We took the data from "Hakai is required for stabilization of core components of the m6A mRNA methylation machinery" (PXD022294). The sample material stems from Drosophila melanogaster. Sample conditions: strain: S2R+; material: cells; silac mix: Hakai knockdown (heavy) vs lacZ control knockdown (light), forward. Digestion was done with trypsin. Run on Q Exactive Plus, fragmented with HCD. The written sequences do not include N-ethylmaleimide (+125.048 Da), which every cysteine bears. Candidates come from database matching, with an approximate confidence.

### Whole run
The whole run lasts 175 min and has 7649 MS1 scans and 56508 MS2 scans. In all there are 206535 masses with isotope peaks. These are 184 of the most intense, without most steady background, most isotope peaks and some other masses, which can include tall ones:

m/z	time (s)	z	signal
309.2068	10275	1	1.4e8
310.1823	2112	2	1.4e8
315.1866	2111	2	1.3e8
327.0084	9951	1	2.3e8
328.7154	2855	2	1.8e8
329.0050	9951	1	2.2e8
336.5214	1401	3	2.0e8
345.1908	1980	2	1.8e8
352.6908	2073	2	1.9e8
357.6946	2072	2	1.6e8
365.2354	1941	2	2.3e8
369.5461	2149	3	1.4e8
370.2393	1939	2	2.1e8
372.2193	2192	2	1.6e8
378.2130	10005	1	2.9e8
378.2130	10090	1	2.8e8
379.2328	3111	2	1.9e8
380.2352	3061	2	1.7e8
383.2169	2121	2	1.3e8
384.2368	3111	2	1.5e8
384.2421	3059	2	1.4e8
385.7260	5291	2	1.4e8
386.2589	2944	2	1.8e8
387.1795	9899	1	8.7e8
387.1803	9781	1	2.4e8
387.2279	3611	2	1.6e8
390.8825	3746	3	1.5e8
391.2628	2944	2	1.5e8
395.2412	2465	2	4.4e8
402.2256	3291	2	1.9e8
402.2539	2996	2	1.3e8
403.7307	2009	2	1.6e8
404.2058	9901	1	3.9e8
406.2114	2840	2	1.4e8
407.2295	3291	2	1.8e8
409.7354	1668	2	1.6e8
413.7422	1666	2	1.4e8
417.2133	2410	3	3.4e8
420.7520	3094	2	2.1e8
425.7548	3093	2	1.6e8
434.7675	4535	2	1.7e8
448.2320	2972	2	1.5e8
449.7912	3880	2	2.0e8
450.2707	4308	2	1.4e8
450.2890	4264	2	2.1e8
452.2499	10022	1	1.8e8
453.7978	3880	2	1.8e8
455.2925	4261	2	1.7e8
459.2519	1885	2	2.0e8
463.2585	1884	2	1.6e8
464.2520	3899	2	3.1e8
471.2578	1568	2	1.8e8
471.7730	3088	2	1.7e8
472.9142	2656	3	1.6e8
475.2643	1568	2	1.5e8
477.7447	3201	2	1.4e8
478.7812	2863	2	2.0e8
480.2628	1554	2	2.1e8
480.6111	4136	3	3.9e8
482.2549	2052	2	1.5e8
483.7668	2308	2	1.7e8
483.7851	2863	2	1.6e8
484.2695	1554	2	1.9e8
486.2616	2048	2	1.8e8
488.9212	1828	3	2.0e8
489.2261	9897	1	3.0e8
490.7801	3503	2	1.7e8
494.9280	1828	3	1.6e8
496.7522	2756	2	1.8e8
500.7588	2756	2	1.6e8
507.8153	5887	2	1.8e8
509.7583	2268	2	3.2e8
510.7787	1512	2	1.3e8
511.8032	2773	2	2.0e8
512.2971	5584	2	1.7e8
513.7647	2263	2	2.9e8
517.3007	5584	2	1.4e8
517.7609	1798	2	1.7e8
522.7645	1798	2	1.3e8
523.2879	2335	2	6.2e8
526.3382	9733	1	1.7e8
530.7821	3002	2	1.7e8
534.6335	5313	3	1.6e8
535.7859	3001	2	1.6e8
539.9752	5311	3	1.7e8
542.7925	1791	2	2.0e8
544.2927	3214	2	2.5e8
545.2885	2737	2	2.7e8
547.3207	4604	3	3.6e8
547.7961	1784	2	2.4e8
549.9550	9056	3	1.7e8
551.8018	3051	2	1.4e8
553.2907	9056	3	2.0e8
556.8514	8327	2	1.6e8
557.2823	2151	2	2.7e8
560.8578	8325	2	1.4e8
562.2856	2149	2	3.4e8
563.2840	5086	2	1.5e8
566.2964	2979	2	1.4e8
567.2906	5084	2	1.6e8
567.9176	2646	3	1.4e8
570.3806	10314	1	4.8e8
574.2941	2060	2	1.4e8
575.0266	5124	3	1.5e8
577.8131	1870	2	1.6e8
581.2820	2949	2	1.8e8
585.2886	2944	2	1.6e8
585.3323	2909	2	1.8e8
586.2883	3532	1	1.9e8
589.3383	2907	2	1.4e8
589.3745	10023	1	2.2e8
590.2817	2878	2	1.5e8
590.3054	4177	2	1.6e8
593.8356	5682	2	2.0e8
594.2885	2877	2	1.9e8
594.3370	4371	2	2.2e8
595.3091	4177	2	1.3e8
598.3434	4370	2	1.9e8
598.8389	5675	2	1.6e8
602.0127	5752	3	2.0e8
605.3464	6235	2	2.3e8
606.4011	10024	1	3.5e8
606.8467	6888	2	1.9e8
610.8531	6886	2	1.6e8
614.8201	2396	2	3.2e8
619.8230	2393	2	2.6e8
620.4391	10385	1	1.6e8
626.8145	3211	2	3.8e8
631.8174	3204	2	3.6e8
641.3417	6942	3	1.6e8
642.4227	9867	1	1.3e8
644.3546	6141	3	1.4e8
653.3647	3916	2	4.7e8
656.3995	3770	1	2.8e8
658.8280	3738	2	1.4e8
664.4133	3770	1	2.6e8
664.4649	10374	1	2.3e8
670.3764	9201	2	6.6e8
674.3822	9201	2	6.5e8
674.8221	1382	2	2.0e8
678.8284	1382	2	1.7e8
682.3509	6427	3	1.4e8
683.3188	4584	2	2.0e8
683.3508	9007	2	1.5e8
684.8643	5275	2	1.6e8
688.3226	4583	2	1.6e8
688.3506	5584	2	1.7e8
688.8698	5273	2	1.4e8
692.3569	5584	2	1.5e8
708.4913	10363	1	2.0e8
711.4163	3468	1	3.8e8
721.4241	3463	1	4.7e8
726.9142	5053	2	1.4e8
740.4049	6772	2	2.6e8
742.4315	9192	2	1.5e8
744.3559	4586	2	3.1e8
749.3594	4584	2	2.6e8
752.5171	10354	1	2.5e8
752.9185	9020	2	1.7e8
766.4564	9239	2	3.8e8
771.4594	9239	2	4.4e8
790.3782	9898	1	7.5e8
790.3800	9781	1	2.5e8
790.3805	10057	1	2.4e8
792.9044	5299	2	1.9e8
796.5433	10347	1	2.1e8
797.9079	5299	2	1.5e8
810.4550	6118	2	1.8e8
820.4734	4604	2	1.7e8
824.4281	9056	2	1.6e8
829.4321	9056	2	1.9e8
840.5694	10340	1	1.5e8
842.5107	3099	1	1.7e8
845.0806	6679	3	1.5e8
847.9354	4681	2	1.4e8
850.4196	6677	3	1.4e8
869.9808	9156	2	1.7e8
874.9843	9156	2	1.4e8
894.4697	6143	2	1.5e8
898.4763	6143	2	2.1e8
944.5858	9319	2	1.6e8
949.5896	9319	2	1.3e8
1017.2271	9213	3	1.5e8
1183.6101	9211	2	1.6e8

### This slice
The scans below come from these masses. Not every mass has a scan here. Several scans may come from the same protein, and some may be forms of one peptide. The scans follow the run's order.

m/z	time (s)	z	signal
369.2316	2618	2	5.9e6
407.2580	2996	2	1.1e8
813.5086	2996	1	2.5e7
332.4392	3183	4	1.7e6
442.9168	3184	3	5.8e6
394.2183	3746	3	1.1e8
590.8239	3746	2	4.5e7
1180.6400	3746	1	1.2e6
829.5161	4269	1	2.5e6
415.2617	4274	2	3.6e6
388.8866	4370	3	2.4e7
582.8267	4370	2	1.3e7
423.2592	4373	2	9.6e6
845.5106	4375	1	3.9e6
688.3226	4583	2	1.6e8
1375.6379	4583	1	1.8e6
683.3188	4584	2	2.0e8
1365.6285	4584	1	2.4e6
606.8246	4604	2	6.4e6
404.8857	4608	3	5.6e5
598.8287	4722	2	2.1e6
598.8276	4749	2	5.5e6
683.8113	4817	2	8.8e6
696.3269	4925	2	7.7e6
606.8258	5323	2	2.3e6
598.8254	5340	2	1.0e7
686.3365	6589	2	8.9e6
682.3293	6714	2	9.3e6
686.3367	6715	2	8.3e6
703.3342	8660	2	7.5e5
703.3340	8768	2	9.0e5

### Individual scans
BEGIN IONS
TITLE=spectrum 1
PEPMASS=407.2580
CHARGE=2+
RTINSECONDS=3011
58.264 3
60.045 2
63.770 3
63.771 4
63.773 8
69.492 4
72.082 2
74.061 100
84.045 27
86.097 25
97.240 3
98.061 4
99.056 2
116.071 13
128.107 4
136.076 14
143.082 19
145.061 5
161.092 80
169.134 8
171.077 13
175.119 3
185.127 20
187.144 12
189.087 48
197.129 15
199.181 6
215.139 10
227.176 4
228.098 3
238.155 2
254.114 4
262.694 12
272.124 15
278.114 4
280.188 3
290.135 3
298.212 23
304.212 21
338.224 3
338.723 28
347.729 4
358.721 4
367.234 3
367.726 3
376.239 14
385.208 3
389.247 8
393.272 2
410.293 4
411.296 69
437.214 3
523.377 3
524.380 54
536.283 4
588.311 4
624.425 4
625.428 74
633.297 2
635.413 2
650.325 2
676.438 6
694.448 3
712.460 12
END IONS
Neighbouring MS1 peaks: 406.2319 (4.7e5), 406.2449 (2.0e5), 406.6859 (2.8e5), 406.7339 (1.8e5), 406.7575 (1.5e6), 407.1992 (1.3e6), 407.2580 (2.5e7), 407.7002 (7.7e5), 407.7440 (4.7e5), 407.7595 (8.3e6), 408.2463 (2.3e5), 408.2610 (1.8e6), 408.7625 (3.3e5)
Assigned peaks: Imm-S = 60.045, a1 = 74.061, Imm-L/I = 86.097, a2 = 161.092, b2-H2O = 171.077, y1 = 185.127, internal TL-CO = 187.144, b2 = 189.087, internal TL-H2O = 197.129, internal LI-CO = 199.181, internal TL = 215.139, internal LI = 227.176, y4^2+ = 262.694, b3-H2O = 272.124, b3 = 290.135, y2 = 298.212, y5-H2O^2+ = 304.212, y6-H2O^2+ = 347.729, b4-H2O = 385.208, y3 = 411.296, y4 = 524.380, y5 = 625.428, y6-H2O = 694.448, y6 = 712.460
Best hit: TSTLILR[+10.0083]
Conf.: almost certain, 99%
From: T-complex protein 1 subunit eta (CCT7, Q9VHL2)

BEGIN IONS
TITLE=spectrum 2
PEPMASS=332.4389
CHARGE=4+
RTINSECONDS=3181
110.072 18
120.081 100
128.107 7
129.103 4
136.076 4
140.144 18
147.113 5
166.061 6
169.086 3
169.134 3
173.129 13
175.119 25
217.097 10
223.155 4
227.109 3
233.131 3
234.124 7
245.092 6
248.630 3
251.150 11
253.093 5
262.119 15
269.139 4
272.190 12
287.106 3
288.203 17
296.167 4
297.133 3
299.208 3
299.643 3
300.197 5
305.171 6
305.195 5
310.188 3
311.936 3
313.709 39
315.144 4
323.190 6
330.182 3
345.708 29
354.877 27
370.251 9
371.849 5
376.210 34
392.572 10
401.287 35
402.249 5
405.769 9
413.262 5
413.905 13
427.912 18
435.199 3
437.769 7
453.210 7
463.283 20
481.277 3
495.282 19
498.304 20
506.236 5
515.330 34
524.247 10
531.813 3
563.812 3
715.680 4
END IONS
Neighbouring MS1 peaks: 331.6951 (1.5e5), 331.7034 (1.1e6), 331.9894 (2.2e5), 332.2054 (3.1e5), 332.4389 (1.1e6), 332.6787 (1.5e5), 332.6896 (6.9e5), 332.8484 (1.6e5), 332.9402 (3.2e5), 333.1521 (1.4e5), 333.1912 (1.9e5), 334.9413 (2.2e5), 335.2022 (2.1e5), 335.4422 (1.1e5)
Assigned peaks: Imm-H = 110.072, a2 = 173.129, y1 = 175.119, b4^2+ = 227.109, y4^2+ = 272.190, a3 = 310.188, y5-CH4SO^2+ = 313.709, y5^2+ = 345.708, y6-CH4SO^2+ = 370.251, y9^3+ = 376.210, y6^2+ = 402.249, y7-CH4SO^2+ = 405.769, y3-NH3 = 413.262, y10^3+ = 413.905, b4-H2O = 435.199, y7^2+ = 437.769, b4 = 453.210, y8-CH4SO^2+ = 463.283, y8^2+ = 495.282, b5-H2O = 506.236, b5 = 524.247, y9-CH4SO^2+ = 531.813, y9^2+ = 563.812
Best hit: SLHDAIM[+15.9949]IVRR
Conf.: almost certain, 99%
From: T-complex protein 1 subunit eta (CCT7, Q9VHL2)

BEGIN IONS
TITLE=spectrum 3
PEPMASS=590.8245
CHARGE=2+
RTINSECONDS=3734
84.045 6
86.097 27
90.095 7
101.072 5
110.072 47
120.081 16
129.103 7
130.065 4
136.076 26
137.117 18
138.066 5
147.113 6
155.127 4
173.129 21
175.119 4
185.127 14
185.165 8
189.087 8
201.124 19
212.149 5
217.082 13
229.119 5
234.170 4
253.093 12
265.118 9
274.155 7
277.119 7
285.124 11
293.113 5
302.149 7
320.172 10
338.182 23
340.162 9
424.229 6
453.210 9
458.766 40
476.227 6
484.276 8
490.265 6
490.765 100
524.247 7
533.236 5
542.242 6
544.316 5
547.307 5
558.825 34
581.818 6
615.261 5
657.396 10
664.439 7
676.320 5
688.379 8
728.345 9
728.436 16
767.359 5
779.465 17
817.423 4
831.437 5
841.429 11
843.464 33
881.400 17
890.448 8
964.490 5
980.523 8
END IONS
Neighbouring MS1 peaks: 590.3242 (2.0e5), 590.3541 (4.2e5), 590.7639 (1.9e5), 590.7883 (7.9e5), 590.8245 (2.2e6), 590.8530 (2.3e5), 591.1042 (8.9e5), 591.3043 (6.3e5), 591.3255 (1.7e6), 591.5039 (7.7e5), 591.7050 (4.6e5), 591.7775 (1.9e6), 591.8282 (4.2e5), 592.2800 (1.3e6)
Compared with scan 2, the neutral mass is about 146.09 Da lighter. The peaks in common include that scan's b4 and b5. Shifted by that mass, divided by the ion's charge: that scan's y9^2+ to 490.765 (y8^2+ here).
Assigned peaks: Imm-L/I = 86.097, Imm-H = 110.072, a2 = 173.129, y1 = 185.127, b2 = 201.124, internal HD = 253.093, b3-H2O = 320.172, b3 = 338.182, b4 = 453.210, y8-CH4SO^2+ = 458.766, y8^2+ = 490.765, b5 = 524.247, y4 = 544.316, y9^2+ = 547.307, precursor-CH4SO^2+ = 558.825, precursor-H2O^2+ = 581.818, y5 = 657.396, y6-CH4SO = 664.439, y6 = 728.436, y7-CH4SO = 779.465, y7 = 843.464, y8 = 980.523
Best hit: SLHDAIM[+15.9949]IVR[+10.0083]
Conf.: almost certain, 99%
From: T-complex protein 1 subunit eta (CCT7, Q9VHL2)

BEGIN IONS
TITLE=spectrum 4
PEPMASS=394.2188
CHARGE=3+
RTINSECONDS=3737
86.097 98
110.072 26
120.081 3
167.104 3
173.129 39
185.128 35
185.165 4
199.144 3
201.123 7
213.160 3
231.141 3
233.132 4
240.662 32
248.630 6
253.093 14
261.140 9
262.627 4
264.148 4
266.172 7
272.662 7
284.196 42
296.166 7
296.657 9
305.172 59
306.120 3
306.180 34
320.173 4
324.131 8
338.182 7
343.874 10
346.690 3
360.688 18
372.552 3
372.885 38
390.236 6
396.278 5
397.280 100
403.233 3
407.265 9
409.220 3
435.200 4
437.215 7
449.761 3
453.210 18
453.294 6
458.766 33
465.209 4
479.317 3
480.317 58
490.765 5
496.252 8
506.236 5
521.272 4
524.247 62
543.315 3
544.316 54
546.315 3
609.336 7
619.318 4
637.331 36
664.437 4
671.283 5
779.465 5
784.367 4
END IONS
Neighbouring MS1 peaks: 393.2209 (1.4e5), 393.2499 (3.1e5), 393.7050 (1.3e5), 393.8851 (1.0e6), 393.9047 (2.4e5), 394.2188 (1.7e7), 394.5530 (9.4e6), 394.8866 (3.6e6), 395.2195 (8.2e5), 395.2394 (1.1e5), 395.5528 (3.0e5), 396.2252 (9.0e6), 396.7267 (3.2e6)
Same neutral mass as scan 3, in a different charge state and at about the same time. Recurring here: scan 3's b2, b3, b4, b5, y1, y4 and y8^2+.
Assigned peaks: Imm-L/I = 86.097, Imm-H = 110.072, a2 = 173.129, y1 = 185.128, internal IV-CO = 185.165, y3^2+ = 199.144, b2 = 201.123, internal IV = 213.160, y4-CH4SO^2+ = 240.662, internal HD = 253.093, b5^2+ = 262.627, y4-NH3^2+ = 264.148, y4^2+ = 272.662, y2 = 284.196, b3-H2O = 320.173, internal HDA = 324.131, b3 = 338.182, precursor-CH4SO^3+ = 372.885, y3 = 397.280, b4-H2O = 435.200, internal LHDA = 437.215, b4 = 453.210, y8-CH4SO^2+ = 458.766, y4-CH4SO = 480.317, y8^2+ = 490.765, a5 = 496.252, b5-H2O = 506.236, b5 = 524.247, y4 = 544.316, a6 = 609.336, b6-H2O = 619.318, b6 = 637.331, y6-CH4SO = 664.437, y7-CH4SO = 779.465, b7 = 784.367
Best hit: SLHDAIM[+15.9949]IVR[+10.0083]
Conf.: almost certain, 99%
From: T-complex protein 1 subunit eta (CCT7, Q9VHL2)

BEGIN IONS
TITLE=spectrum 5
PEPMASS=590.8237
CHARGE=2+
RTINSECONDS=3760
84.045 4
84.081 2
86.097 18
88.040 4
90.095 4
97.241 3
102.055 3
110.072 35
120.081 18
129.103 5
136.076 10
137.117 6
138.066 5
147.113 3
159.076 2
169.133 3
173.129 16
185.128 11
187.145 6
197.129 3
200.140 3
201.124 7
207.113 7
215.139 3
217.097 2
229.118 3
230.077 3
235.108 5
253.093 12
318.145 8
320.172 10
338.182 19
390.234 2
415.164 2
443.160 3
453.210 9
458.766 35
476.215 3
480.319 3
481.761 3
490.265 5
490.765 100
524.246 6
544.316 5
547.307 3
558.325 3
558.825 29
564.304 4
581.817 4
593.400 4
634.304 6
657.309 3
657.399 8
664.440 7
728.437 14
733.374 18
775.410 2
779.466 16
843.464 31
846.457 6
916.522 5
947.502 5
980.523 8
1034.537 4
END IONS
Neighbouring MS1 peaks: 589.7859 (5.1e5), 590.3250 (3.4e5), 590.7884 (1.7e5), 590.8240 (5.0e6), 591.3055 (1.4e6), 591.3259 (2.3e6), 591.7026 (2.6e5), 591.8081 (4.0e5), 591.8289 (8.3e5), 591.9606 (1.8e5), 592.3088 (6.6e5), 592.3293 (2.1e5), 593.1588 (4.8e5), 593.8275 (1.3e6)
Same precursor as scan 3 and at about the same time. Shared peaks include scan 3's y1, y4, y5, y6, y7, y8, y8^2+ and y9^2+.
Assigned peaks: Imm-L/I = 86.097, Imm-D = 88.040, Imm-H = 110.072, a2 = 173.129, y1 = 185.128, b2 = 201.124, internal HD = 253.093, b3-H2O = 320.172, b3 = 338.182, b4 = 453.210, y8-CH4SO^2+ = 458.766, y4-CH4SO = 480.319, y8-H2O^2+ = 481.761, y8^2+ = 490.765, b5 = 524.246, y4 = 544.316, y9^2+ = 547.307, precursor-CH4SO^2+ = 558.825, precursor-H2O^2+ = 581.817, y5-CH4SO = 593.400, y5 = 657.399, y6-CH4SO = 664.440, y6 = 728.437, y7-CH4SO = 779.466, y7 = 843.464, y8-CH4SO = 916.522, y8 = 980.523
Best hit: SLHDAIM[+15.9949]IVR[+10.0083]
Conf.: almost certain, 99%
From: T-complex protein 1 subunit eta (CCT7, Q9VHL2)

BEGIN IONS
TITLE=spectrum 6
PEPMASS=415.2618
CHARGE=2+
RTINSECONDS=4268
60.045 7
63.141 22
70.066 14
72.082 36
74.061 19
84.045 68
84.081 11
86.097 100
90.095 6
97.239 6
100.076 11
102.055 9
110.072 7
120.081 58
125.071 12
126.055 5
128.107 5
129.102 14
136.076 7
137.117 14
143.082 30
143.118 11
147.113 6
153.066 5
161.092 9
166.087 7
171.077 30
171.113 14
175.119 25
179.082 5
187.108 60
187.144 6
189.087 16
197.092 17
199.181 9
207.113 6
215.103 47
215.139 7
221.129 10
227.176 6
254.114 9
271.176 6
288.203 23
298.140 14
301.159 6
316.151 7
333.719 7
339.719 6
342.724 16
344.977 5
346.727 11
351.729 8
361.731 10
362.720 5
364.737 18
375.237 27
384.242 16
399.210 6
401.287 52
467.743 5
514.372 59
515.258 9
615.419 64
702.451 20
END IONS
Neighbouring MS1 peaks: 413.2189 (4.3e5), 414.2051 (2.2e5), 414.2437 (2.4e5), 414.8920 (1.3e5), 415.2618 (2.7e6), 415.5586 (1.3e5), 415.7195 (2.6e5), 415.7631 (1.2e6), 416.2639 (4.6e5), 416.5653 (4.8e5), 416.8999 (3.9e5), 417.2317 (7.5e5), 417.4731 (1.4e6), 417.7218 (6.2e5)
Assigned peaks: Imm-S = 60.045, Imm-T = 74.061, Imm-L/I = 86.097, a1 = 100.076, internal ST-CO = 161.092, internal ST-H2O = 171.077, y1 = 175.119, a2 = 187.108, internal TL-CO = 187.144, internal ST = 189.087, b2-H2O = 197.092, internal LI-CO = 199.181, b2 = 215.103, internal TL = 215.139, internal LI = 227.176, y2-NH3 = 271.176, y2 = 288.203, b3-H2O = 298.140, b3 = 316.151, y6-H2O^2+ = 342.724, y6^2+ = 351.729, y3 = 401.287, y4 = 514.372, y5 = 615.419, y6 = 702.451
Best hit: [+26.0157]-TSTLILR
Conf.: highly likely, 85%
From: T-complex protein 1 subunit eta (CCT7, Q9VHL2)

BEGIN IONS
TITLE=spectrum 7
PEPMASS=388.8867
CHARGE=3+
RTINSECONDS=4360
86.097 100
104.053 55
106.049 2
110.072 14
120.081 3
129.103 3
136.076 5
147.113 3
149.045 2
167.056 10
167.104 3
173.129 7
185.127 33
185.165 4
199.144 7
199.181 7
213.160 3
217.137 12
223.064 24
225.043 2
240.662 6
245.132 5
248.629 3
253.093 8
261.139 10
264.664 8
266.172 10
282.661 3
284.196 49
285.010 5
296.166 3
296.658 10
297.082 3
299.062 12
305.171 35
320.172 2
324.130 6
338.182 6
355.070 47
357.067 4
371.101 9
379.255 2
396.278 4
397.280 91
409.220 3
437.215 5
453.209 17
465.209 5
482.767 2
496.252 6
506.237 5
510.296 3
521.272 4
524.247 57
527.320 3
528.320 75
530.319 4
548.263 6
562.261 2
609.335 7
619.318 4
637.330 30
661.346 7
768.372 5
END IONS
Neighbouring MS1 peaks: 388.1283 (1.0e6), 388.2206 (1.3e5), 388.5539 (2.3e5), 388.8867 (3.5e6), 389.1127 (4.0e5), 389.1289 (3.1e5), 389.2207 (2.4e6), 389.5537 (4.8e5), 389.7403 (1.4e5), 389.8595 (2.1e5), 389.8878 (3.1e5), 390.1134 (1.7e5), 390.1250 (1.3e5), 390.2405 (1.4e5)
Compared with scan 5, this peptide measures about 15.99 Da lighter. Recurring here: scan 5's b3, b4, b5 and y1. Moved by the same mass, divided by the ion's charge: that scan's y4 to 528.320, y8^2+ to 482.767.
Assigned peaks: Imm-L/I = 86.097, Imm-M = 104.053, Imm-H = 110.072, a2 = 173.129, y1 = 185.127, internal IV-CO = 185.165, y3^2+ = 199.144, internal IV = 213.160, internal IM-CO = 217.137, internal IM = 245.132, internal HD = 253.093, y4^2+ = 264.664, y2 = 284.196, b3-H2O = 320.172, internal HDA = 324.130, b3 = 338.182, y3 = 397.280, internal LHDA = 437.215, b4 = 453.209, y8^2+ = 482.767, a5 = 496.252, b5-H2O = 506.237, b5 = 524.247, y4 = 528.320, a6 = 609.335, b6-H2O = 619.318, b6 = 637.330, b7 = 768.372
Best hit: SLHDAIMIVR[+10.0083]
Conf.: almost certain, 99%
From: T-complex protein 1 subunit eta (CCT7, Q9VHL2)

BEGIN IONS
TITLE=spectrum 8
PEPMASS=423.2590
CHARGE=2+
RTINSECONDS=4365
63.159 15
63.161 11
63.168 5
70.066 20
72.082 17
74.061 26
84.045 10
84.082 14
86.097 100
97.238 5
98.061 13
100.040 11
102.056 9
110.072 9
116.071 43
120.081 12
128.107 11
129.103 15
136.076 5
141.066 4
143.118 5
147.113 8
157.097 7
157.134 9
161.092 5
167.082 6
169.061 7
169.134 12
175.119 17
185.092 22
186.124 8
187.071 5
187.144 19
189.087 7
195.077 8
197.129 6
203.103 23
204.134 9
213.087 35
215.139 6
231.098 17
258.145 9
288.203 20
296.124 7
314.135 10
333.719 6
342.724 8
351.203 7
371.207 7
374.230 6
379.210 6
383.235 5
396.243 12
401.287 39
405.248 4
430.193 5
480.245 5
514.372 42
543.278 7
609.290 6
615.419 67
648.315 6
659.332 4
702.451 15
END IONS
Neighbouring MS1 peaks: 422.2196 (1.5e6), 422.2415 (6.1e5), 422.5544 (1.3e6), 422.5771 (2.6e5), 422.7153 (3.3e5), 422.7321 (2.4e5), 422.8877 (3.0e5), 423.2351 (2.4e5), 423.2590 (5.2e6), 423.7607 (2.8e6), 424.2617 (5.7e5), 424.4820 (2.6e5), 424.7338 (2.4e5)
Against scan 6, the neutral mass is about 15.99 Da heavier. Recurring here: that scan's y1, y2, y3, y4, y5 and y6. Shifted by that mass: scan 6's b2 to 231.098.
Assigned peaks: Imm-T = 74.061, Imm-L/I = 86.097, a1 = 116.071, internal ST-CO = 161.092, y1 = 175.119, internal TL-CO = 187.144, internal ST = 189.087, internal TL-H2O = 197.129, a2 = 203.103, b2-H2O = 213.087, internal TL = 215.139, b2 = 231.098, y2 = 288.203, b3-H2O = 314.135, y6-H2O^2+ = 342.724, y3 = 401.287, y4 = 514.372, y5 = 615.419, y6 = 702.451
Best hit: [+42.0106]-TSTLILR
Conf.: highly likely, 90%
From: T-complex protein 1 subunit eta (CCT7, Q9VHL2)

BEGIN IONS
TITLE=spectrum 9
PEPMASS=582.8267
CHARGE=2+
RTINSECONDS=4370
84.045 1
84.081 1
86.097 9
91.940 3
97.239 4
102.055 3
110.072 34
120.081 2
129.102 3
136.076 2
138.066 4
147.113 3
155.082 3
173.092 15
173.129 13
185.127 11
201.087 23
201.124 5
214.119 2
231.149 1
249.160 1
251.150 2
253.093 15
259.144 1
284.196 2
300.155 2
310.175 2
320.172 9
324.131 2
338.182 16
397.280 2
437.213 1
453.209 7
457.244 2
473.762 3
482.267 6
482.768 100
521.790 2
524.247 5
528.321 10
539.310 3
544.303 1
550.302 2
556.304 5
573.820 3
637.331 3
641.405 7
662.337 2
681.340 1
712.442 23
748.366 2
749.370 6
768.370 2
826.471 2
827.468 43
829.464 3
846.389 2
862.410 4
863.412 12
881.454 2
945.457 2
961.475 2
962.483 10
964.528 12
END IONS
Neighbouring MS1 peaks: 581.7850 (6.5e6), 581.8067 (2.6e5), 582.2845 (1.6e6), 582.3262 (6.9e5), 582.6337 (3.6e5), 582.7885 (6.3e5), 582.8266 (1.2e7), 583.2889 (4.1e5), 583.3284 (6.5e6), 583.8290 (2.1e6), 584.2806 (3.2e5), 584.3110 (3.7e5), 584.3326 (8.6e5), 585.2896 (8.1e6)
The same neutral mass as scan 7, in a different charge state and at about the same time. Shared peaks include that scan's b5, b6, b7, y1, y2, y3, y4 and y8^2+.
Assigned peaks: Imm-L/I = 86.097, Imm-H = 110.072, a2 = 173.129, y1 = 185.127, b2 = 201.124, internal LH = 251.150, internal HD = 253.093, y2 = 284.196, internal DAI = 300.155, b3-H2O = 320.172, internal HDA = 324.131, b3 = 338.182, y3 = 397.280, internal LHDA = 437.213, b4 = 453.209, y8-H2O^2+ = 473.762, y8^2+ = 482.768, b5 = 524.247, y4 = 528.321, y9^2+ = 539.310, precursor-H2O^2+ = 573.820, b6 = 637.331, y5 = 641.405, y6 = 712.442, b7 = 768.370, y7 = 827.468, b8 = 881.454, y8 = 964.528
Best hit: SLHDAIMIVR[+10.0083]
Conf.: almost certain, 99%
From: T-complex protein 1 subunit eta (CCT7, Q9VHL2)

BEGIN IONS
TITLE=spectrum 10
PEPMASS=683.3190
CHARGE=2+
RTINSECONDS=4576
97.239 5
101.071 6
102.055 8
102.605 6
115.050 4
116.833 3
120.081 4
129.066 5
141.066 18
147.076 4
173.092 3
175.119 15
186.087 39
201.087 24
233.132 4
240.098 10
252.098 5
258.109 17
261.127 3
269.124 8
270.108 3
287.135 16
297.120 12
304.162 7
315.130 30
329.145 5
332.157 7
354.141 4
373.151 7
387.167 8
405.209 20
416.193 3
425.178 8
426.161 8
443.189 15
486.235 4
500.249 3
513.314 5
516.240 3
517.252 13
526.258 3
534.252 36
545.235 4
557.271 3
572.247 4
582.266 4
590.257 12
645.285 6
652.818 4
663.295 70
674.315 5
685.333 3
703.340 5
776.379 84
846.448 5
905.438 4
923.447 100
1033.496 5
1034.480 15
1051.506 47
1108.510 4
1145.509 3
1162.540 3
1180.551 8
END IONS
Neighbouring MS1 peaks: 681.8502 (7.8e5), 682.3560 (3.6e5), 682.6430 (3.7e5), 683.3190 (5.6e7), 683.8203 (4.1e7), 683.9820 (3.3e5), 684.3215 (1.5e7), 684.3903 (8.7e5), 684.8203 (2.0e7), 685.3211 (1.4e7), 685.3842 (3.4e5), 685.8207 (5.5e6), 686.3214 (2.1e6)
Assigned peaks: Imm-Q = 101.071, Imm-E = 102.055, b2 = 115.050, Imm-F = 120.081, internal GA = 129.066, internal AE-CO = 173.092, y1 = 175.119, b3 = 186.087, internal AE = 201.087, internal EQ-H2O = 240.098, internal EQ = 258.109, y2-NH3 = 287.135, b4-H2O = 297.120, y2 = 304.162, b4 = 315.130, internal AEQ = 329.145, y3 = 405.209, b5-H2O = 425.178, b5-NH3 = 426.161, b5 = 443.189, y4-H2O = 516.240, y8-H2O^2+ = 517.252, y8^2+ = 526.258, y4 = 534.252, b6-H2O = 572.247, y9-NH3^2+ = 582.266, b6 = 590.257, y5-H2O = 645.285, y5 = 663.295, precursor-H2O^2+ = 674.315, b7-H2O = 685.333, b7 = 703.340, y6 = 776.379, y7-H2O = 905.438, y7 = 923.447, y8-H2O = 1033.496, y8-NH3 = 1034.480, y8 = 1051.506, y9-H2O = 1162.540, y9 = 1180.551
Best hit: GGAEQFLEETER
Conf.: almost certain, 99%
From: T-complex protein 1 subunit eta (CCT7, Q9VHL2)

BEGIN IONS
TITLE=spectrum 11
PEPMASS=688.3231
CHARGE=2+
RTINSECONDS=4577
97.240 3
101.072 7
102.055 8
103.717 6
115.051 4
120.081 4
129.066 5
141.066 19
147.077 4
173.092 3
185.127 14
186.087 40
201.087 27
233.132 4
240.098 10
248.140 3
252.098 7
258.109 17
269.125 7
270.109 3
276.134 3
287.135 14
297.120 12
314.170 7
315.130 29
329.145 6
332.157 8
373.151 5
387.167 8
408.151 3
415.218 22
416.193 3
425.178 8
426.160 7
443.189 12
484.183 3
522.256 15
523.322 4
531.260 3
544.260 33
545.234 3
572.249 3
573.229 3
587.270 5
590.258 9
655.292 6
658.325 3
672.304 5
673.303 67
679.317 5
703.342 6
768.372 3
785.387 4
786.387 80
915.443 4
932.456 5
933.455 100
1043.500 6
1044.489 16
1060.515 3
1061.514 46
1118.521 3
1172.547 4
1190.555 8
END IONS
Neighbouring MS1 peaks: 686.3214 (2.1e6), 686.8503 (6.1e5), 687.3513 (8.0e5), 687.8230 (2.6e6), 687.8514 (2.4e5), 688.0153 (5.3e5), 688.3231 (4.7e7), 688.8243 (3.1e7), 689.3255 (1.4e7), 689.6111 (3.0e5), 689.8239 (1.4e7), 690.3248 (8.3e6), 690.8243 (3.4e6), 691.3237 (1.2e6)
Against scan 10, the neutral mass is about 10.01 Da heavier. Recurring here: that scan's b2, b3, b4, b5, b6 and b7. Moved by the same mass: that scan's y1 to 185.127, y2 to 314.170, y3 to 415.218, y4 to 544.260, y5 to 673.303.
Assigned peaks: Imm-Q = 101.072, Imm-E = 102.055, b2 = 115.051, Imm-F = 120.081, internal GA = 129.066, internal AE-CO = 173.092, y1 = 185.127, b3 = 186.087, internal AE = 201.087, internal EQ-H2O = 240.098, internal QF-CO = 248.140, internal EQ = 258.109, internal QF = 276.134, a4 = 287.135, b4-H2O = 297.120, y2 = 314.170, b4 = 315.130, internal AEQ = 329.145, y3 = 415.218, b5-H2O = 425.178, b5-NH3 = 426.160, b5 = 443.189, y8-H2O^2+ = 522.256, y8^2+ = 531.260, y4 = 544.260, b6-H2O = 572.249, b6-NH3 = 573.229, y9-NH3^2+ = 587.270, b6 = 590.258, y5-H2O = 655.292, y5 = 673.303, precursor-H2O^2+ = 679.317, b7 = 703.342, y6-H2O = 768.372, y6 = 786.387, y7-H2O = 915.443, y7 = 933.455, y8-H2O = 1043.500, y8-NH3 = 1044.489, y8 = 1061.514, y9-H2O = 1172.547, y9 = 1190.555
Best hit: GGAEQFLEETER[+10.0083]
Conf.: almost certain, 99%
From: T-complex protein 1 subunit eta (CCT7, Q9VHL2)

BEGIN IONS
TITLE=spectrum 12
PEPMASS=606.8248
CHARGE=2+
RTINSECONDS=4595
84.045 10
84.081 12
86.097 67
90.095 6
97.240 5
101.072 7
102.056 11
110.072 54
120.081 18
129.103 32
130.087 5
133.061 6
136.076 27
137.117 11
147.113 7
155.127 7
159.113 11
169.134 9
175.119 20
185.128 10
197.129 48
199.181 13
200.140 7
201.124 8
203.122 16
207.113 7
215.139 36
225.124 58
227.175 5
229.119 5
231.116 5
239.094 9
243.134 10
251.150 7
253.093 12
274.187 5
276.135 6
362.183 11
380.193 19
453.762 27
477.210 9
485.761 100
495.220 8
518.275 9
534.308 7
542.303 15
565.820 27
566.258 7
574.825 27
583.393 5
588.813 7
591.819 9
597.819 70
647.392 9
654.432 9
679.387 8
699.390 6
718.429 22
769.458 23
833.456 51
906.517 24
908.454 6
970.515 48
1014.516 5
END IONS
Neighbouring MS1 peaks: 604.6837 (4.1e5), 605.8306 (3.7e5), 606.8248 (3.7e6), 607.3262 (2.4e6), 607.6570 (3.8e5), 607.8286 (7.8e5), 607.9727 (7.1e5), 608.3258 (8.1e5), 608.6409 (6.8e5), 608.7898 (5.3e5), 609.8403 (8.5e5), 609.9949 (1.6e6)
Assigned peaks: Imm-L/I = 86.097, a1 = 102.056, Imm-H = 110.072, y1 = 175.119, internal AI = 185.128, a2 = 215.139, b2-H2O = 225.124, b2 = 243.134, internal LH = 251.150, internal HD = 253.093, y2 = 274.187, b3-H2O = 362.183, b3 = 380.193, y8-CH4SO^2+ = 453.762, b4-H2O = 477.210, y8^2+ = 485.761, b4 = 495.220, y4 = 534.308, y9^2+ = 542.303, b5 = 566.258, precursor-CH4SO^2+ = 574.825, y5-CH4SO = 583.393, precursor-H2O^2+ = 597.819, y5 = 647.392, y6-CH4SO = 654.432, y6 = 718.429, y7-CH4SO = 769.458, y7 = 833.456, y8-CH4SO = 906.517, y8 = 970.515
Best hit: [+42.0106]-SLHDAIM[+15.9949]IVR
Conf.: highly likely, 90%
From: T-complex protein 1 subunit eta (CCT7, Q9VHL2)

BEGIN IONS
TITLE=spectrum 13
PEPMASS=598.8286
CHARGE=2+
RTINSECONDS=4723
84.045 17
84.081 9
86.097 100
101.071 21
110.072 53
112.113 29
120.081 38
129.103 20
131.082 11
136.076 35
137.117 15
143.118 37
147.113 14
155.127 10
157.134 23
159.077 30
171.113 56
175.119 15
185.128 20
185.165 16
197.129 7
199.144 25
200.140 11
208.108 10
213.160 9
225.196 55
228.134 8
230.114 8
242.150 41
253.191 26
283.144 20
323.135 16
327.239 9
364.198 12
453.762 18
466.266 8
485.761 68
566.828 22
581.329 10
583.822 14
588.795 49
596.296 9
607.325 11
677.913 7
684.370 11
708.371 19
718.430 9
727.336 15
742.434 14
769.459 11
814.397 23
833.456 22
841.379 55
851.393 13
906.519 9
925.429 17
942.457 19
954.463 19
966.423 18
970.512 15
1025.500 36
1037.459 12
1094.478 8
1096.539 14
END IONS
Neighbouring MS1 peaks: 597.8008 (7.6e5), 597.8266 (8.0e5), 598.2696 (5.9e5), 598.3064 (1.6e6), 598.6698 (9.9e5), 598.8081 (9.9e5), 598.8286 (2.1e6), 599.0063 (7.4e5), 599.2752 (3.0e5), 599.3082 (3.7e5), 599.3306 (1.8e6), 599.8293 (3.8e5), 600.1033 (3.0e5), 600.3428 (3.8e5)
Assigned peaks: none made
Best hit: unknown

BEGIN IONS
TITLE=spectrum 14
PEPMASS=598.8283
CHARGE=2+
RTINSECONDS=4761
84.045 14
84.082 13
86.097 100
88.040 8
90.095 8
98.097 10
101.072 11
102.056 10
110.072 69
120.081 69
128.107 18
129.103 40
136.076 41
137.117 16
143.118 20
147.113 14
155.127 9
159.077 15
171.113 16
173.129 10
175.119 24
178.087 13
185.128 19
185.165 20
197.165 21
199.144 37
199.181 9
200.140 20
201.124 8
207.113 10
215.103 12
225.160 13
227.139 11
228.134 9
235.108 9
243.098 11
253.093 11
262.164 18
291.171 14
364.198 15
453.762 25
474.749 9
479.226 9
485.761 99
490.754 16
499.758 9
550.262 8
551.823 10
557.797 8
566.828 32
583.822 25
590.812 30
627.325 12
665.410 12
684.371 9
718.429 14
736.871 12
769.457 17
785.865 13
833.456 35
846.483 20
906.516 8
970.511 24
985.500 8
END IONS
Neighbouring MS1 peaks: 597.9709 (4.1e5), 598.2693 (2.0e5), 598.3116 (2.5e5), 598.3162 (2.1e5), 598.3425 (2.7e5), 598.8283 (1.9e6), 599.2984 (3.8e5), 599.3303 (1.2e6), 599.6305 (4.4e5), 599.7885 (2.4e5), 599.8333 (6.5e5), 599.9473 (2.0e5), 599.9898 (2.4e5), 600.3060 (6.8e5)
Against scan 12, this peptide measures about 15.99 Da lighter. The peaks in common include that scan's y1, y6, y7, y8 and y8^2+. Moved by the same mass: that scan's b2 to 227.139, b3 to 364.198, b4 to 479.226, b5 to 550.262.
Assigned peaks: Imm-L/I = 86.097, Imm-D = 88.040, Imm-H = 110.072, y1 = 175.119, a2 = 199.144, b2 = 227.139, b3 = 364.198, y8-CH4SO^2+ = 453.762, b4 = 479.226, y8^2+ = 485.761, b5 = 550.262, precursor-CH4SO^2+ = 566.828, y6 = 718.429, y7-CH4SO = 769.457, y7 = 833.456, y8-CH4SO = 906.516, y8 = 970.511
Best hit: [+26.0157]-SLHDAIM[+15.9949]IVR
Conf.: more likely than not, 65%
From: T-complex protein 1 subunit eta (CCT7, Q9VHL2), if the peptide is right

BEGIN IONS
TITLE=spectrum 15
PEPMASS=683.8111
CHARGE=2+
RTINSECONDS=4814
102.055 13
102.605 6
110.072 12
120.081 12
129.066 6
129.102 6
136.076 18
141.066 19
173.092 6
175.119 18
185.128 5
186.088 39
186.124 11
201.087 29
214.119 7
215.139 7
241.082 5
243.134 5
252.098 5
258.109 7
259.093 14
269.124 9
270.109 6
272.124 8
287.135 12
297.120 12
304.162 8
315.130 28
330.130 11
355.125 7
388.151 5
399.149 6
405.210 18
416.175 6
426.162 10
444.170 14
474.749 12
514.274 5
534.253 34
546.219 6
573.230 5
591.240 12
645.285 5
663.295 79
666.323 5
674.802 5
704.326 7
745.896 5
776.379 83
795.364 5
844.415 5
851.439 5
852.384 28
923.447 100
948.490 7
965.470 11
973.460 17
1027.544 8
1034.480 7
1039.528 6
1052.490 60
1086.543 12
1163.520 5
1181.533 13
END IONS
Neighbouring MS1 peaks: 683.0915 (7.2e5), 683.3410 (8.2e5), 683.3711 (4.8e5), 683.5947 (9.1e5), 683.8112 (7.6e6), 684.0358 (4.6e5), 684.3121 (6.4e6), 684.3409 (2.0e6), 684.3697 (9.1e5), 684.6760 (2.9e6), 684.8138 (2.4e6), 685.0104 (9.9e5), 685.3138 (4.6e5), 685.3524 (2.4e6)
Against scan 10, the neutral mass is about 0.98 Da heavier. The peaks in common include that scan's b4, y1, y2, y3, y4, y5, y6 and y7. Moved by the same mass: that scan's b5 to 444.170, b6 to 591.240, b7 to 704.326, y8 to 1052.490, y9 to 1181.533.
Assigned peaks: Imm-E = 102.055, Imm-F = 120.081, internal GA = 129.066, internal AE-CO = 173.092, y1 = 175.119, b3 = 186.088, internal AE = 201.087, internal LE-CO = 215.139, internal EQ[+0.9840]-H2O = 241.082, internal LE = 243.134, internal GAE = 258.109, internal EQ[+0.9840] = 259.093, y2-NH3 = 287.135, b4-H2O = 297.120, y2 = 304.162, b4 = 315.130, internal AEQ[+0.9840] = 330.130, y3 = 405.210, a5 = 416.175, b5-H2O = 426.162, b5 = 444.170, y4 = 534.253, b6-H2O = 573.230, b6 = 591.240, y5-H2O = 645.285, y5 = 663.295, precursor-H2O^2+ = 674.802, b7 = 704.326, y6 = 776.379, y7 = 923.447, y8-H2O = 1034.480, y8 = 1052.490, y9-H2O = 1163.520, y9 = 1181.533
Best hit: GGAEQ[+0.9840]FLEETER
Conf.: almost certain, 99%
From: T-complex protein 1 subunit eta (CCT7, Q9VHL2)

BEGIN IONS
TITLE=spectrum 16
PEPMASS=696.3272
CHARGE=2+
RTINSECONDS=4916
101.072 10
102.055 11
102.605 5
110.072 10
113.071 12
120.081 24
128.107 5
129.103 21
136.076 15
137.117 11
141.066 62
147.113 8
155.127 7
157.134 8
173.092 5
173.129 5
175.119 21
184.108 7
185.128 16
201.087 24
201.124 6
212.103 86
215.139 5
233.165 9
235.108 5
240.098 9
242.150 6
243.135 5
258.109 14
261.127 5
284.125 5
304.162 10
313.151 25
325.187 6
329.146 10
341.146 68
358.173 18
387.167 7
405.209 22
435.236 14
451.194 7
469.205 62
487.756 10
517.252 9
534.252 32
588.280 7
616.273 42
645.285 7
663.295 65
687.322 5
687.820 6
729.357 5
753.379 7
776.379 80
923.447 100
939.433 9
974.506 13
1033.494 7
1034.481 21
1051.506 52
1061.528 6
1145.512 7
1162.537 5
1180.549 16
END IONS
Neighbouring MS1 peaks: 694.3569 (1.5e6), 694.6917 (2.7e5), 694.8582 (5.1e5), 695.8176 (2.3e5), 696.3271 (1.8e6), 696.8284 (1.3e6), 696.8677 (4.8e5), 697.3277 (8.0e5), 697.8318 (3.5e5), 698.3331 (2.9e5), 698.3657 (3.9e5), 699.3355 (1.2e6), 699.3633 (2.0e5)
Against scan 10, the neutral mass is about 26.02 Da heavier. The peaks in common include scan 10's y2, y3, y4, y5, y6, y7, y8 and y9. Moved by the same mass: that scan's b2 to 141.066, b3 to 212.103, b4 to 341.146, b5 to 469.205, b6 to 616.273.
Assigned peaks: Imm-Q = 101.072, Imm-E = 102.055, a2 = 113.071, Imm-F = 120.081, b2 = 141.066, internal AE-CO = 173.092, y1 = 175.119, a3 = 184.108, internal AE = 201.087, b3 = 212.103, internal LE-CO = 215.139, internal EQ-H2O = 240.098, internal LE = 243.135, internal EQ = 258.109, y2 = 304.162, a4 = 313.151, internal AEQ = 329.146, b4 = 341.146, y3 = 405.209, b5-H2O = 451.194, b5 = 469.205, y8-H2O^2+ = 517.252, y4 = 534.252, a6 = 588.280, b6 = 616.273, y5-H2O = 645.285, y5 = 663.295, precursor-H2O^2+ = 687.322, precursor-H2O^2+ isotope = 687.820, b7 = 729.357, y6 = 776.379, y7 = 923.447, y8-H2O = 1033.494, y8-NH3 = 1034.481, y8 = 1051.506, y9-H2O = 1162.537, y9 = 1180.549
Best hit: [+26.0157]-GGAEQFLEETER
Conf.: highly likely, 90%
From: T-complex protein 1 subunit eta (CCT7, Q9VHL2)

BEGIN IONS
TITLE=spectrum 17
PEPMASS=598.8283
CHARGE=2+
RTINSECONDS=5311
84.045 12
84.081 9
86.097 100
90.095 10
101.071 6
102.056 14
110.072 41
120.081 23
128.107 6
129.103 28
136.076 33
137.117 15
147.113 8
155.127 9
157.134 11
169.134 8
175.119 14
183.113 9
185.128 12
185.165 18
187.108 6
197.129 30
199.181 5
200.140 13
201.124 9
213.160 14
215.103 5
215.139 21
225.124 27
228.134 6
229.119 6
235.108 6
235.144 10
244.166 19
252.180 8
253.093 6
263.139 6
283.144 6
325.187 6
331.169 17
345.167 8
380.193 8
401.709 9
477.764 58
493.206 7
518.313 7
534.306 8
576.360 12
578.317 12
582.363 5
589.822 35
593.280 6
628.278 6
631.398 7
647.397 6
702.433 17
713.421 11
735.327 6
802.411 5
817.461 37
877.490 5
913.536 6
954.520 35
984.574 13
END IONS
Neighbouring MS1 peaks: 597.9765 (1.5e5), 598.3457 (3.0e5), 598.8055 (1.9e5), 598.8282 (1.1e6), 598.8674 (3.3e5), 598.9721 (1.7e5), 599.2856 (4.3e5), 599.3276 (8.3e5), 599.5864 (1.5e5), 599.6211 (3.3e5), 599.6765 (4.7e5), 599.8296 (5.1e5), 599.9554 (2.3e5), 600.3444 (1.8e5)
Relative to scan 12, this peptide measures about 15.99 Da lighter. The peaks in common include scan 12's b3 and y1. Shifted by that mass: that scan's y4 to 518.313, y5 to 631.398, y6 to 702.433, y7 to 817.461, y8 to 954.520.
Assigned peaks: Imm-L/I = 86.097, a1 = 102.056, Imm-H = 110.072, internal AI-CO = 157.134, y1 = 175.119, internal AI = 185.128, internal IV-CO = 185.165, internal IV = 213.160, a2 = 215.139, b2-H2O = 225.124, internal HD = 253.093, b6-H2O^2+ = 331.169, b3 = 380.193, y8^2+ = 477.764, y4 = 518.313, y9^2+ = 534.306, precursor-H2O^2+ = 589.822, y5 = 631.398, y6 = 702.433, y7 = 817.461, y8 = 954.520
Best hit: [+42.0106]-SLHDAIMIVR
Conf.: highly likely, 85%
From: T-complex protein 1 subunit eta (CCT7, Q9VHL2)

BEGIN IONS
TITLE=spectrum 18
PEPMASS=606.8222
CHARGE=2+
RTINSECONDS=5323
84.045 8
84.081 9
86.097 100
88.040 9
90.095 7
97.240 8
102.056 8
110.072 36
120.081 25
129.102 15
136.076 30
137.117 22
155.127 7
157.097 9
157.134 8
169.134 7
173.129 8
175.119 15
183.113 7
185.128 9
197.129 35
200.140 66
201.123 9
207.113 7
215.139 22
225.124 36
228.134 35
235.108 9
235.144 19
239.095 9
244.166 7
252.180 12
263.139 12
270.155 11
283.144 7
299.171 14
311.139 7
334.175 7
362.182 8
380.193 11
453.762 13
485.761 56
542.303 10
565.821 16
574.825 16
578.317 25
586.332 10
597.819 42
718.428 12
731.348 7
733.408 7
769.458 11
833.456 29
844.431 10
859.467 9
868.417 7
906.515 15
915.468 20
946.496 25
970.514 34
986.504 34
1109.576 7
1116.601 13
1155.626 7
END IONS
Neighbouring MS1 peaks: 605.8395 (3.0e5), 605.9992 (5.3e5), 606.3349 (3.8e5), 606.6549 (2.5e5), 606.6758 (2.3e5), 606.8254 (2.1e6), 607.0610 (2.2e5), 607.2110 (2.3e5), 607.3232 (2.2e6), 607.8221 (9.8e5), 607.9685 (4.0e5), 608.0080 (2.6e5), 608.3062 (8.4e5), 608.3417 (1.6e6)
The same precursor as scan 12, but 12 min later. Recurring here: scan 12's b3, y1, y6, y7, y8, y8^2+ and y9^2+.
Assigned peaks: Imm-L/I = 86.097, Imm-D = 88.040, a1 = 102.056, Imm-H = 110.072, y1 = 175.119, a2 = 215.139, b2-H2O = 225.124, b3-H2O = 362.182, b3 = 380.193, y8-CH4SO^2+ = 453.762, y8^2+ = 485.761, y9^2+ = 542.303, precursor-CH4SO^2+ = 574.825, precursor-H2O^2+ = 597.819, y6 = 718.428, y7-CH4SO = 769.458, y7 = 833.456, y8-CH4SO = 906.515, y8 = 970.514
Best hit: [+42.0106]-SLHDAIM[+15.9949]IVR
Conf.: more likely than not, 80%
From: T-complex protein 1 subunit eta (CCT7, Q9VHL2), if the peptide is right

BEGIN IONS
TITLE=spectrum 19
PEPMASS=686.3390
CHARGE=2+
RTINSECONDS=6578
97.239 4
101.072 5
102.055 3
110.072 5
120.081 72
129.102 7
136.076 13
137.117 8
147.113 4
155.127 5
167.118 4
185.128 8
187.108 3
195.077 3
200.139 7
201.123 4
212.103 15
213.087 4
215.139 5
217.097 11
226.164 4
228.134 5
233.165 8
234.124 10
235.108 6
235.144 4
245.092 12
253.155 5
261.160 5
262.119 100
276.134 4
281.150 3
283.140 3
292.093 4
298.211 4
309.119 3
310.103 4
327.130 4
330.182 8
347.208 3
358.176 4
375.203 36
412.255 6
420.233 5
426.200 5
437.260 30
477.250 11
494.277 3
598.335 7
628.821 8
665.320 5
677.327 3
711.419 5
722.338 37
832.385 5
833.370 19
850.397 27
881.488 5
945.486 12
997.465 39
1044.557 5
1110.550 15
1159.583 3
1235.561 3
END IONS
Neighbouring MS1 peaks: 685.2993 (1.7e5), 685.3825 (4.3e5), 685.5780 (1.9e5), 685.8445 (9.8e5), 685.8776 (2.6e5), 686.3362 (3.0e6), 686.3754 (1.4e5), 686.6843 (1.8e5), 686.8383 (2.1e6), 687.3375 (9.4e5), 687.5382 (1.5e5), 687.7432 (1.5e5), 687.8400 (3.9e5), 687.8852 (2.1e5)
Assigned peaks: Imm-Q = 101.072, Imm-F = 120.081, y1-H2O = 137.117, y1 = 155.127, internal NL-CO = 200.139, internal PN = 212.103, y2 = 226.164, internal NL = 228.134, internal LF-CO = 233.165, a2 = 234.124, b2-NH3 = 245.092, internal LF = 261.160, b2 = 262.119, internal FQ = 276.134, internal PNA = 283.140, a3 = 347.208, b3-NH3 = 358.176, b3 = 375.203, y4-NH3 = 420.233, y4 = 437.260, y5 = 665.320, precursor-H2O^2+ = 677.327, y6 = 722.338, y7-NH3 = 833.370, y7 = 850.397, y8 = 997.465, y9 = 1110.550
Best hit: FNLFQGCPNAK[+8.0142]
Conf.: almost certain, 99%
From: T-complex protein 1 subunit eta (CCT7, Q9VHL2)

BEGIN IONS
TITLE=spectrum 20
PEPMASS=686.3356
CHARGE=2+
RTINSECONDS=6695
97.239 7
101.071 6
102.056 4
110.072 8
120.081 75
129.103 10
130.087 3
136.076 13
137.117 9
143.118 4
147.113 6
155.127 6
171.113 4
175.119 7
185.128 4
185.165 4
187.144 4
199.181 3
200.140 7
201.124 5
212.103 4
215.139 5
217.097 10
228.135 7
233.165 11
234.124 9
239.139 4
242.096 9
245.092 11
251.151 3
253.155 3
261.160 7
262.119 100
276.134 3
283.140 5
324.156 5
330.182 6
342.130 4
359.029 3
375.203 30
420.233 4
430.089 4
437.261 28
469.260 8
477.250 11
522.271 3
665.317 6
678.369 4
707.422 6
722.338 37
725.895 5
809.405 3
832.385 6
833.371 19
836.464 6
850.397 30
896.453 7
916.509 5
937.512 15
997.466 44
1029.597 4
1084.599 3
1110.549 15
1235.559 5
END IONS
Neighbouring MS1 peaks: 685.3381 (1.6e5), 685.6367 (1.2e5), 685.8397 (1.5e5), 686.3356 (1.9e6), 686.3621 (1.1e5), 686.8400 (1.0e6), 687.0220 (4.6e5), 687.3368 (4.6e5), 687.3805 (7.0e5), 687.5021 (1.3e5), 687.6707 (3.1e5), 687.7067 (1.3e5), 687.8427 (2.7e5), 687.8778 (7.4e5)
Same precursor as scan 19, but 2 min later. Shared peaks include that scan's b3, y1, y4, y5, y6, y7, y8 and y9.
Assigned peaks: Imm-Q = 101.071, Imm-F = 120.081, y1-H2O = 137.117, y1 = 155.127, internal NL-CO = 200.140, internal PN = 212.103, internal NL = 228.135, internal LF-CO = 233.165, a2 = 234.124, b2-NH3 = 245.092, internal LF = 261.160, b2 = 262.119, internal FQ = 276.134, internal PNA = 283.140, b3 = 375.203, y4-NH3 = 420.233, y4 = 437.261, b4 = 522.271, y5 = 665.317, y6 = 722.338, y7-NH3 = 833.371, y7 = 850.397, y8 = 997.466, y9 = 1110.549
Best hit: FNLFQGCPNAK[+8.0142]
Conf.: almost certain, 99%
From: T-complex protein 1 subunit eta (CCT7, Q9VHL2)

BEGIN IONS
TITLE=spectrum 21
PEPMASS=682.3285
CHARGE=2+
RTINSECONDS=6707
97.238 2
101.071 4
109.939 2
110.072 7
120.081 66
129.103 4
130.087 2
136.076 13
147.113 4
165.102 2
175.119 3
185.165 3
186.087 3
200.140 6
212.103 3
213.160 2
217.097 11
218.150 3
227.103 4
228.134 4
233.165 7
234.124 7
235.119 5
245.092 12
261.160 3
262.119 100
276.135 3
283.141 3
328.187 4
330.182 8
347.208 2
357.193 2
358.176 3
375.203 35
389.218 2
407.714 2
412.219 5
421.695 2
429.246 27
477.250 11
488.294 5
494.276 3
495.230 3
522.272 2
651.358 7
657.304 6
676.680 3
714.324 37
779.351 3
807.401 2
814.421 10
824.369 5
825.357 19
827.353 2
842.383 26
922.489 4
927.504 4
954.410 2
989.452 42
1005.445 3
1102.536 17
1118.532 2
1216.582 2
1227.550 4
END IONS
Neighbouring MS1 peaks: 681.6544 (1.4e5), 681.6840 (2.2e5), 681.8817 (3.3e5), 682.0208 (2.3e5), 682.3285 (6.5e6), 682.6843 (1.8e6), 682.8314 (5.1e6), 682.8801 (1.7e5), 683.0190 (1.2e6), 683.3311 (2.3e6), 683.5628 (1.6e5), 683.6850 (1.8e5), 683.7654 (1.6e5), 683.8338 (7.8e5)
Compared with scan 20, this peptide measures about 8.01 Da lighter. The peaks in common include scan 20's b2, b3 and b4. Moved by the same mass: scan 20's y1 to 147.113, y4 to 429.246, y5 to 657.304, y6 to 714.324, y7 to 842.383.
Assigned peaks: Imm-Q = 101.071, Imm-F = 120.081, y1-H2O = 129.103, y1-NH3 = 130.087, y1 = 147.113, internal QG = 186.087, y2-H2O = 200.140, internal PN = 212.103, y2 = 218.150, internal NL = 228.134, internal LF-CO = 233.165, a2 = 234.124, b2-NH3 = 245.092, internal LF = 261.160, b2 = 262.119, internal FQ = 276.135, internal PNA = 283.141, a3 = 347.208, b3-H2O = 357.193, b3-NH3 = 358.176, b3 = 375.203, internal LFQ = 389.218, y4-NH3 = 412.219, y7^2+ = 421.695, y4 = 429.246, a4 = 494.276, y8^2+ = 495.230, b4 = 522.272, y5 = 657.304, y6 = 714.324, y7-NH3 = 825.357, y7 = 842.383, y8 = 989.452, y9 = 1102.536, y10 = 1216.582
Best hit: FNLFQGCPNAK
Conf.: almost certain, 99%
From: T-complex protein 1 subunit eta (CCT7, Q9VHL2)

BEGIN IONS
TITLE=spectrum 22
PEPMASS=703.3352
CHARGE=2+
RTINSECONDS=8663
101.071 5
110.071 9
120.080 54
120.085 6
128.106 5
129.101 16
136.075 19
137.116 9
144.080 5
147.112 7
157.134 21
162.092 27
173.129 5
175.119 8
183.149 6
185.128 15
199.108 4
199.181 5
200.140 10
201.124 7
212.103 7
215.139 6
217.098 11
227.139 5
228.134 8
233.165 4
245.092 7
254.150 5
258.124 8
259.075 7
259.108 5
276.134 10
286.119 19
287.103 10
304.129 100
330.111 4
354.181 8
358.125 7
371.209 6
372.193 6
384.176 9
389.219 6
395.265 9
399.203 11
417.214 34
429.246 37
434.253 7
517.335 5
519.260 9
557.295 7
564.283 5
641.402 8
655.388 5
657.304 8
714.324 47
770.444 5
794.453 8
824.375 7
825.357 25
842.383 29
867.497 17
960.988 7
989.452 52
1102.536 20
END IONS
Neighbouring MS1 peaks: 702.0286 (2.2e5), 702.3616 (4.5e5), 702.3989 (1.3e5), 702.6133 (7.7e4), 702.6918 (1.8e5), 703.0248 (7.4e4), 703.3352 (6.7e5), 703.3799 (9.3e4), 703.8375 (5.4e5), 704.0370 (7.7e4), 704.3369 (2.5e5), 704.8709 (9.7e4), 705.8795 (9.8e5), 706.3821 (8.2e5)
Compared with scan 21, this peptide measures about 42.01 Da heavier. Shared peaks include scan 21's y1, y4, y5, y6, y7, y8 and y9. Moved by the same mass: that scan's b2 to 304.129, b3 to 417.214, b4 to 564.283.
Assigned peaks: Imm-Q = 101.071, Imm-F = 120.080, y1-H2O = 129.101, y1 = 147.112, a1 = 162.092, y2-H2O = 200.140, y2-NH3 = 201.124, internal PN = 212.103, internal NL = 228.134, a2 = 276.134, b2-H2O = 286.119, b2-NH3 = 287.103, b2 = 304.129, a3 = 389.219, b3-H2O = 399.203, b3 = 417.214, y4 = 429.246, b4 = 564.283, y5 = 657.304, y6 = 714.324, y7-NH3 = 825.357, y7 = 842.383, y8 = 989.452, y9 = 1102.536
Best hit: [+42.0106]-FNLFQGCPNAK
Conf.: more likely than not, 70%
From: T-complex protein 1 subunit eta (CCT7, Q9VHL2), if the peptide is right

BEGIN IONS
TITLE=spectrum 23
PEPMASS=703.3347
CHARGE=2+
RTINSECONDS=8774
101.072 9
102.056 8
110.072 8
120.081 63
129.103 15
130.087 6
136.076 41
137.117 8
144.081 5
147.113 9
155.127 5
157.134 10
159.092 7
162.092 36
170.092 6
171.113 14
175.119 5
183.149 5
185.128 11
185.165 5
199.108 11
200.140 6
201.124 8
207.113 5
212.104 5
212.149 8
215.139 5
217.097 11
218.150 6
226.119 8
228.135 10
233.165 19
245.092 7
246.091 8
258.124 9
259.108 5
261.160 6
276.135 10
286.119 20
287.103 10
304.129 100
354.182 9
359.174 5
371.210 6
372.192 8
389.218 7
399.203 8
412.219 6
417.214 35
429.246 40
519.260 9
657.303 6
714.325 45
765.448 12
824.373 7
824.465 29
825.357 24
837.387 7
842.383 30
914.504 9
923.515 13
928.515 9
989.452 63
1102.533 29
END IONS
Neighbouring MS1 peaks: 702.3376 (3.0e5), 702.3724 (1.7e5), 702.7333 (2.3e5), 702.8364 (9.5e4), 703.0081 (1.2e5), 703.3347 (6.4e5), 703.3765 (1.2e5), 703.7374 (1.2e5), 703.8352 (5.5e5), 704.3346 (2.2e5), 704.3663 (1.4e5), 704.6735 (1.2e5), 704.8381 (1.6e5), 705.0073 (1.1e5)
Relative to scan 21, the neutral mass is about 42.01 Da heavier. The peaks in common include scan 21's y1, y2, y4, y5, y6, y7, y8 and y9. Moved by the same mass: that scan's b2 to 304.129, b3 to 417.214.
Assigned peaks: Imm-Q = 101.072, Imm-F = 120.081, y1-H2O = 129.103, y1-NH3 = 130.087, y1 = 147.113, a1 = 162.092, y2-H2O = 200.140, y2-NH3 = 201.124, internal PN = 212.104, y2 = 218.150, internal NL = 228.135, internal LF-CO = 233.165, internal LF = 261.160, a2 = 276.135, b2-H2O = 286.119, b2-NH3 = 287.103, b2 = 304.129, a3 = 389.218, b3-H2O = 399.203, y4-NH3 = 412.219, b3 = 417.214, y4 = 429.246, y5 = 657.303, y6 = 714.325, y7-NH3 = 825.357, y7 = 842.383, y8 = 989.452, y9 = 1102.533
Best hit: [+42.0106]-FNLFQGCPNAK
Conf.: more likely than not, 75%
From: T-complex protein 1 subunit eta (CCT7, Q9VHL2), if the peptide is right

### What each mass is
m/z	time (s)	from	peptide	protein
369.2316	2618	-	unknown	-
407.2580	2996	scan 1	TSTLILR[+10.0083]	CCT7
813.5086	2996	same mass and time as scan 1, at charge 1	TSTLILR[+10.0083]	CCT7
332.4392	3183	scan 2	SLHDAIM[+15.9949]IVRR	CCT7
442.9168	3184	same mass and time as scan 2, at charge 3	SLHDAIM[+15.9949]IVRR	CCT7
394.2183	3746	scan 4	SLHDAIM[+15.9949]IVR[+10.0083]	CCT7
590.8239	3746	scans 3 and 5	SLHDAIM[+15.9949]IVR[+10.0083]	CCT7
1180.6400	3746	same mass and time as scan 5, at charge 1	SLHDAIM[+15.9949]IVR[+10.0083]	CCT7
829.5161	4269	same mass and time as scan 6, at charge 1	[+26.0157]-TSTLILR	CCT7
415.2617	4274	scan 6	[+26.0157]-TSTLILR	CCT7
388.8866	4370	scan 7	SLHDAIMIVR[+10.0083]	CCT7
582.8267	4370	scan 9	SLHDAIMIVR[+10.0083]	CCT7
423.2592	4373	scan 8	[+42.0106]-TSTLILR	CCT7
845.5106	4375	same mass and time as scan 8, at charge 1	[+42.0106]-TSTLILR	CCT7
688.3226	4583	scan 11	GGAEQFLEETER[+10.0083]	CCT7
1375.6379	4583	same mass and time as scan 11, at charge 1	GGAEQFLEETER[+10.0083]	CCT7
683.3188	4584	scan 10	GGAEQFLEETER	CCT7
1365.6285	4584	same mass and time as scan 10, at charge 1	GGAEQFLEETER	CCT7
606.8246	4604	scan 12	[+42.0106]-SLHDAIM[+15.9949]IVR	CCT7
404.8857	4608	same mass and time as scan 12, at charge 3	[+42.0106]-SLHDAIM[+15.9949]IVR	CCT7
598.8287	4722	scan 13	unknown	-
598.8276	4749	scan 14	[+26.0157]-SLHDAIM[+15.9949]IVR (uncertain)	CCT7, if the peptide is right
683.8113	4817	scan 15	GGAEQ[+0.9840]FLEETER	CCT7
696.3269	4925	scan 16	[+26.0157]-GGAEQFLEETER	CCT7
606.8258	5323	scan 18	[+42.0106]-SLHDAIM[+15.9949]IVR (uncertain)	CCT7, if the peptide is right
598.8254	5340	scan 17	[+42.0106]-SLHDAIMIVR	CCT7
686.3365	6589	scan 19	FNLFQGCPNAK[+8.0142]	CCT7
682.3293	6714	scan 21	FNLFQGCPNAK	CCT7
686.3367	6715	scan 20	FNLFQGCPNAK[+8.0142]	CCT7
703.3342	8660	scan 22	[+42.0106]-FNLFQGCPNAK (uncertain)	CCT7, if the peptide is right
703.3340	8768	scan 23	[+42.0106]-FNLFQGCPNAK (uncertain)	CCT7, if the peptide is right

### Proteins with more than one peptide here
- Scans 1, 2, 3, 4, 5, 6, 7, 8, 9, 10, 11, 12, 15, 16, 17, 19, 20 and 21: 5 peptides of T-complex protein 1 subunit eta (CCT7, Q9VHL2). These scans cover residues 357-397 of its 544 residues. Scans 14, 18, 22 and 23 may belong here too.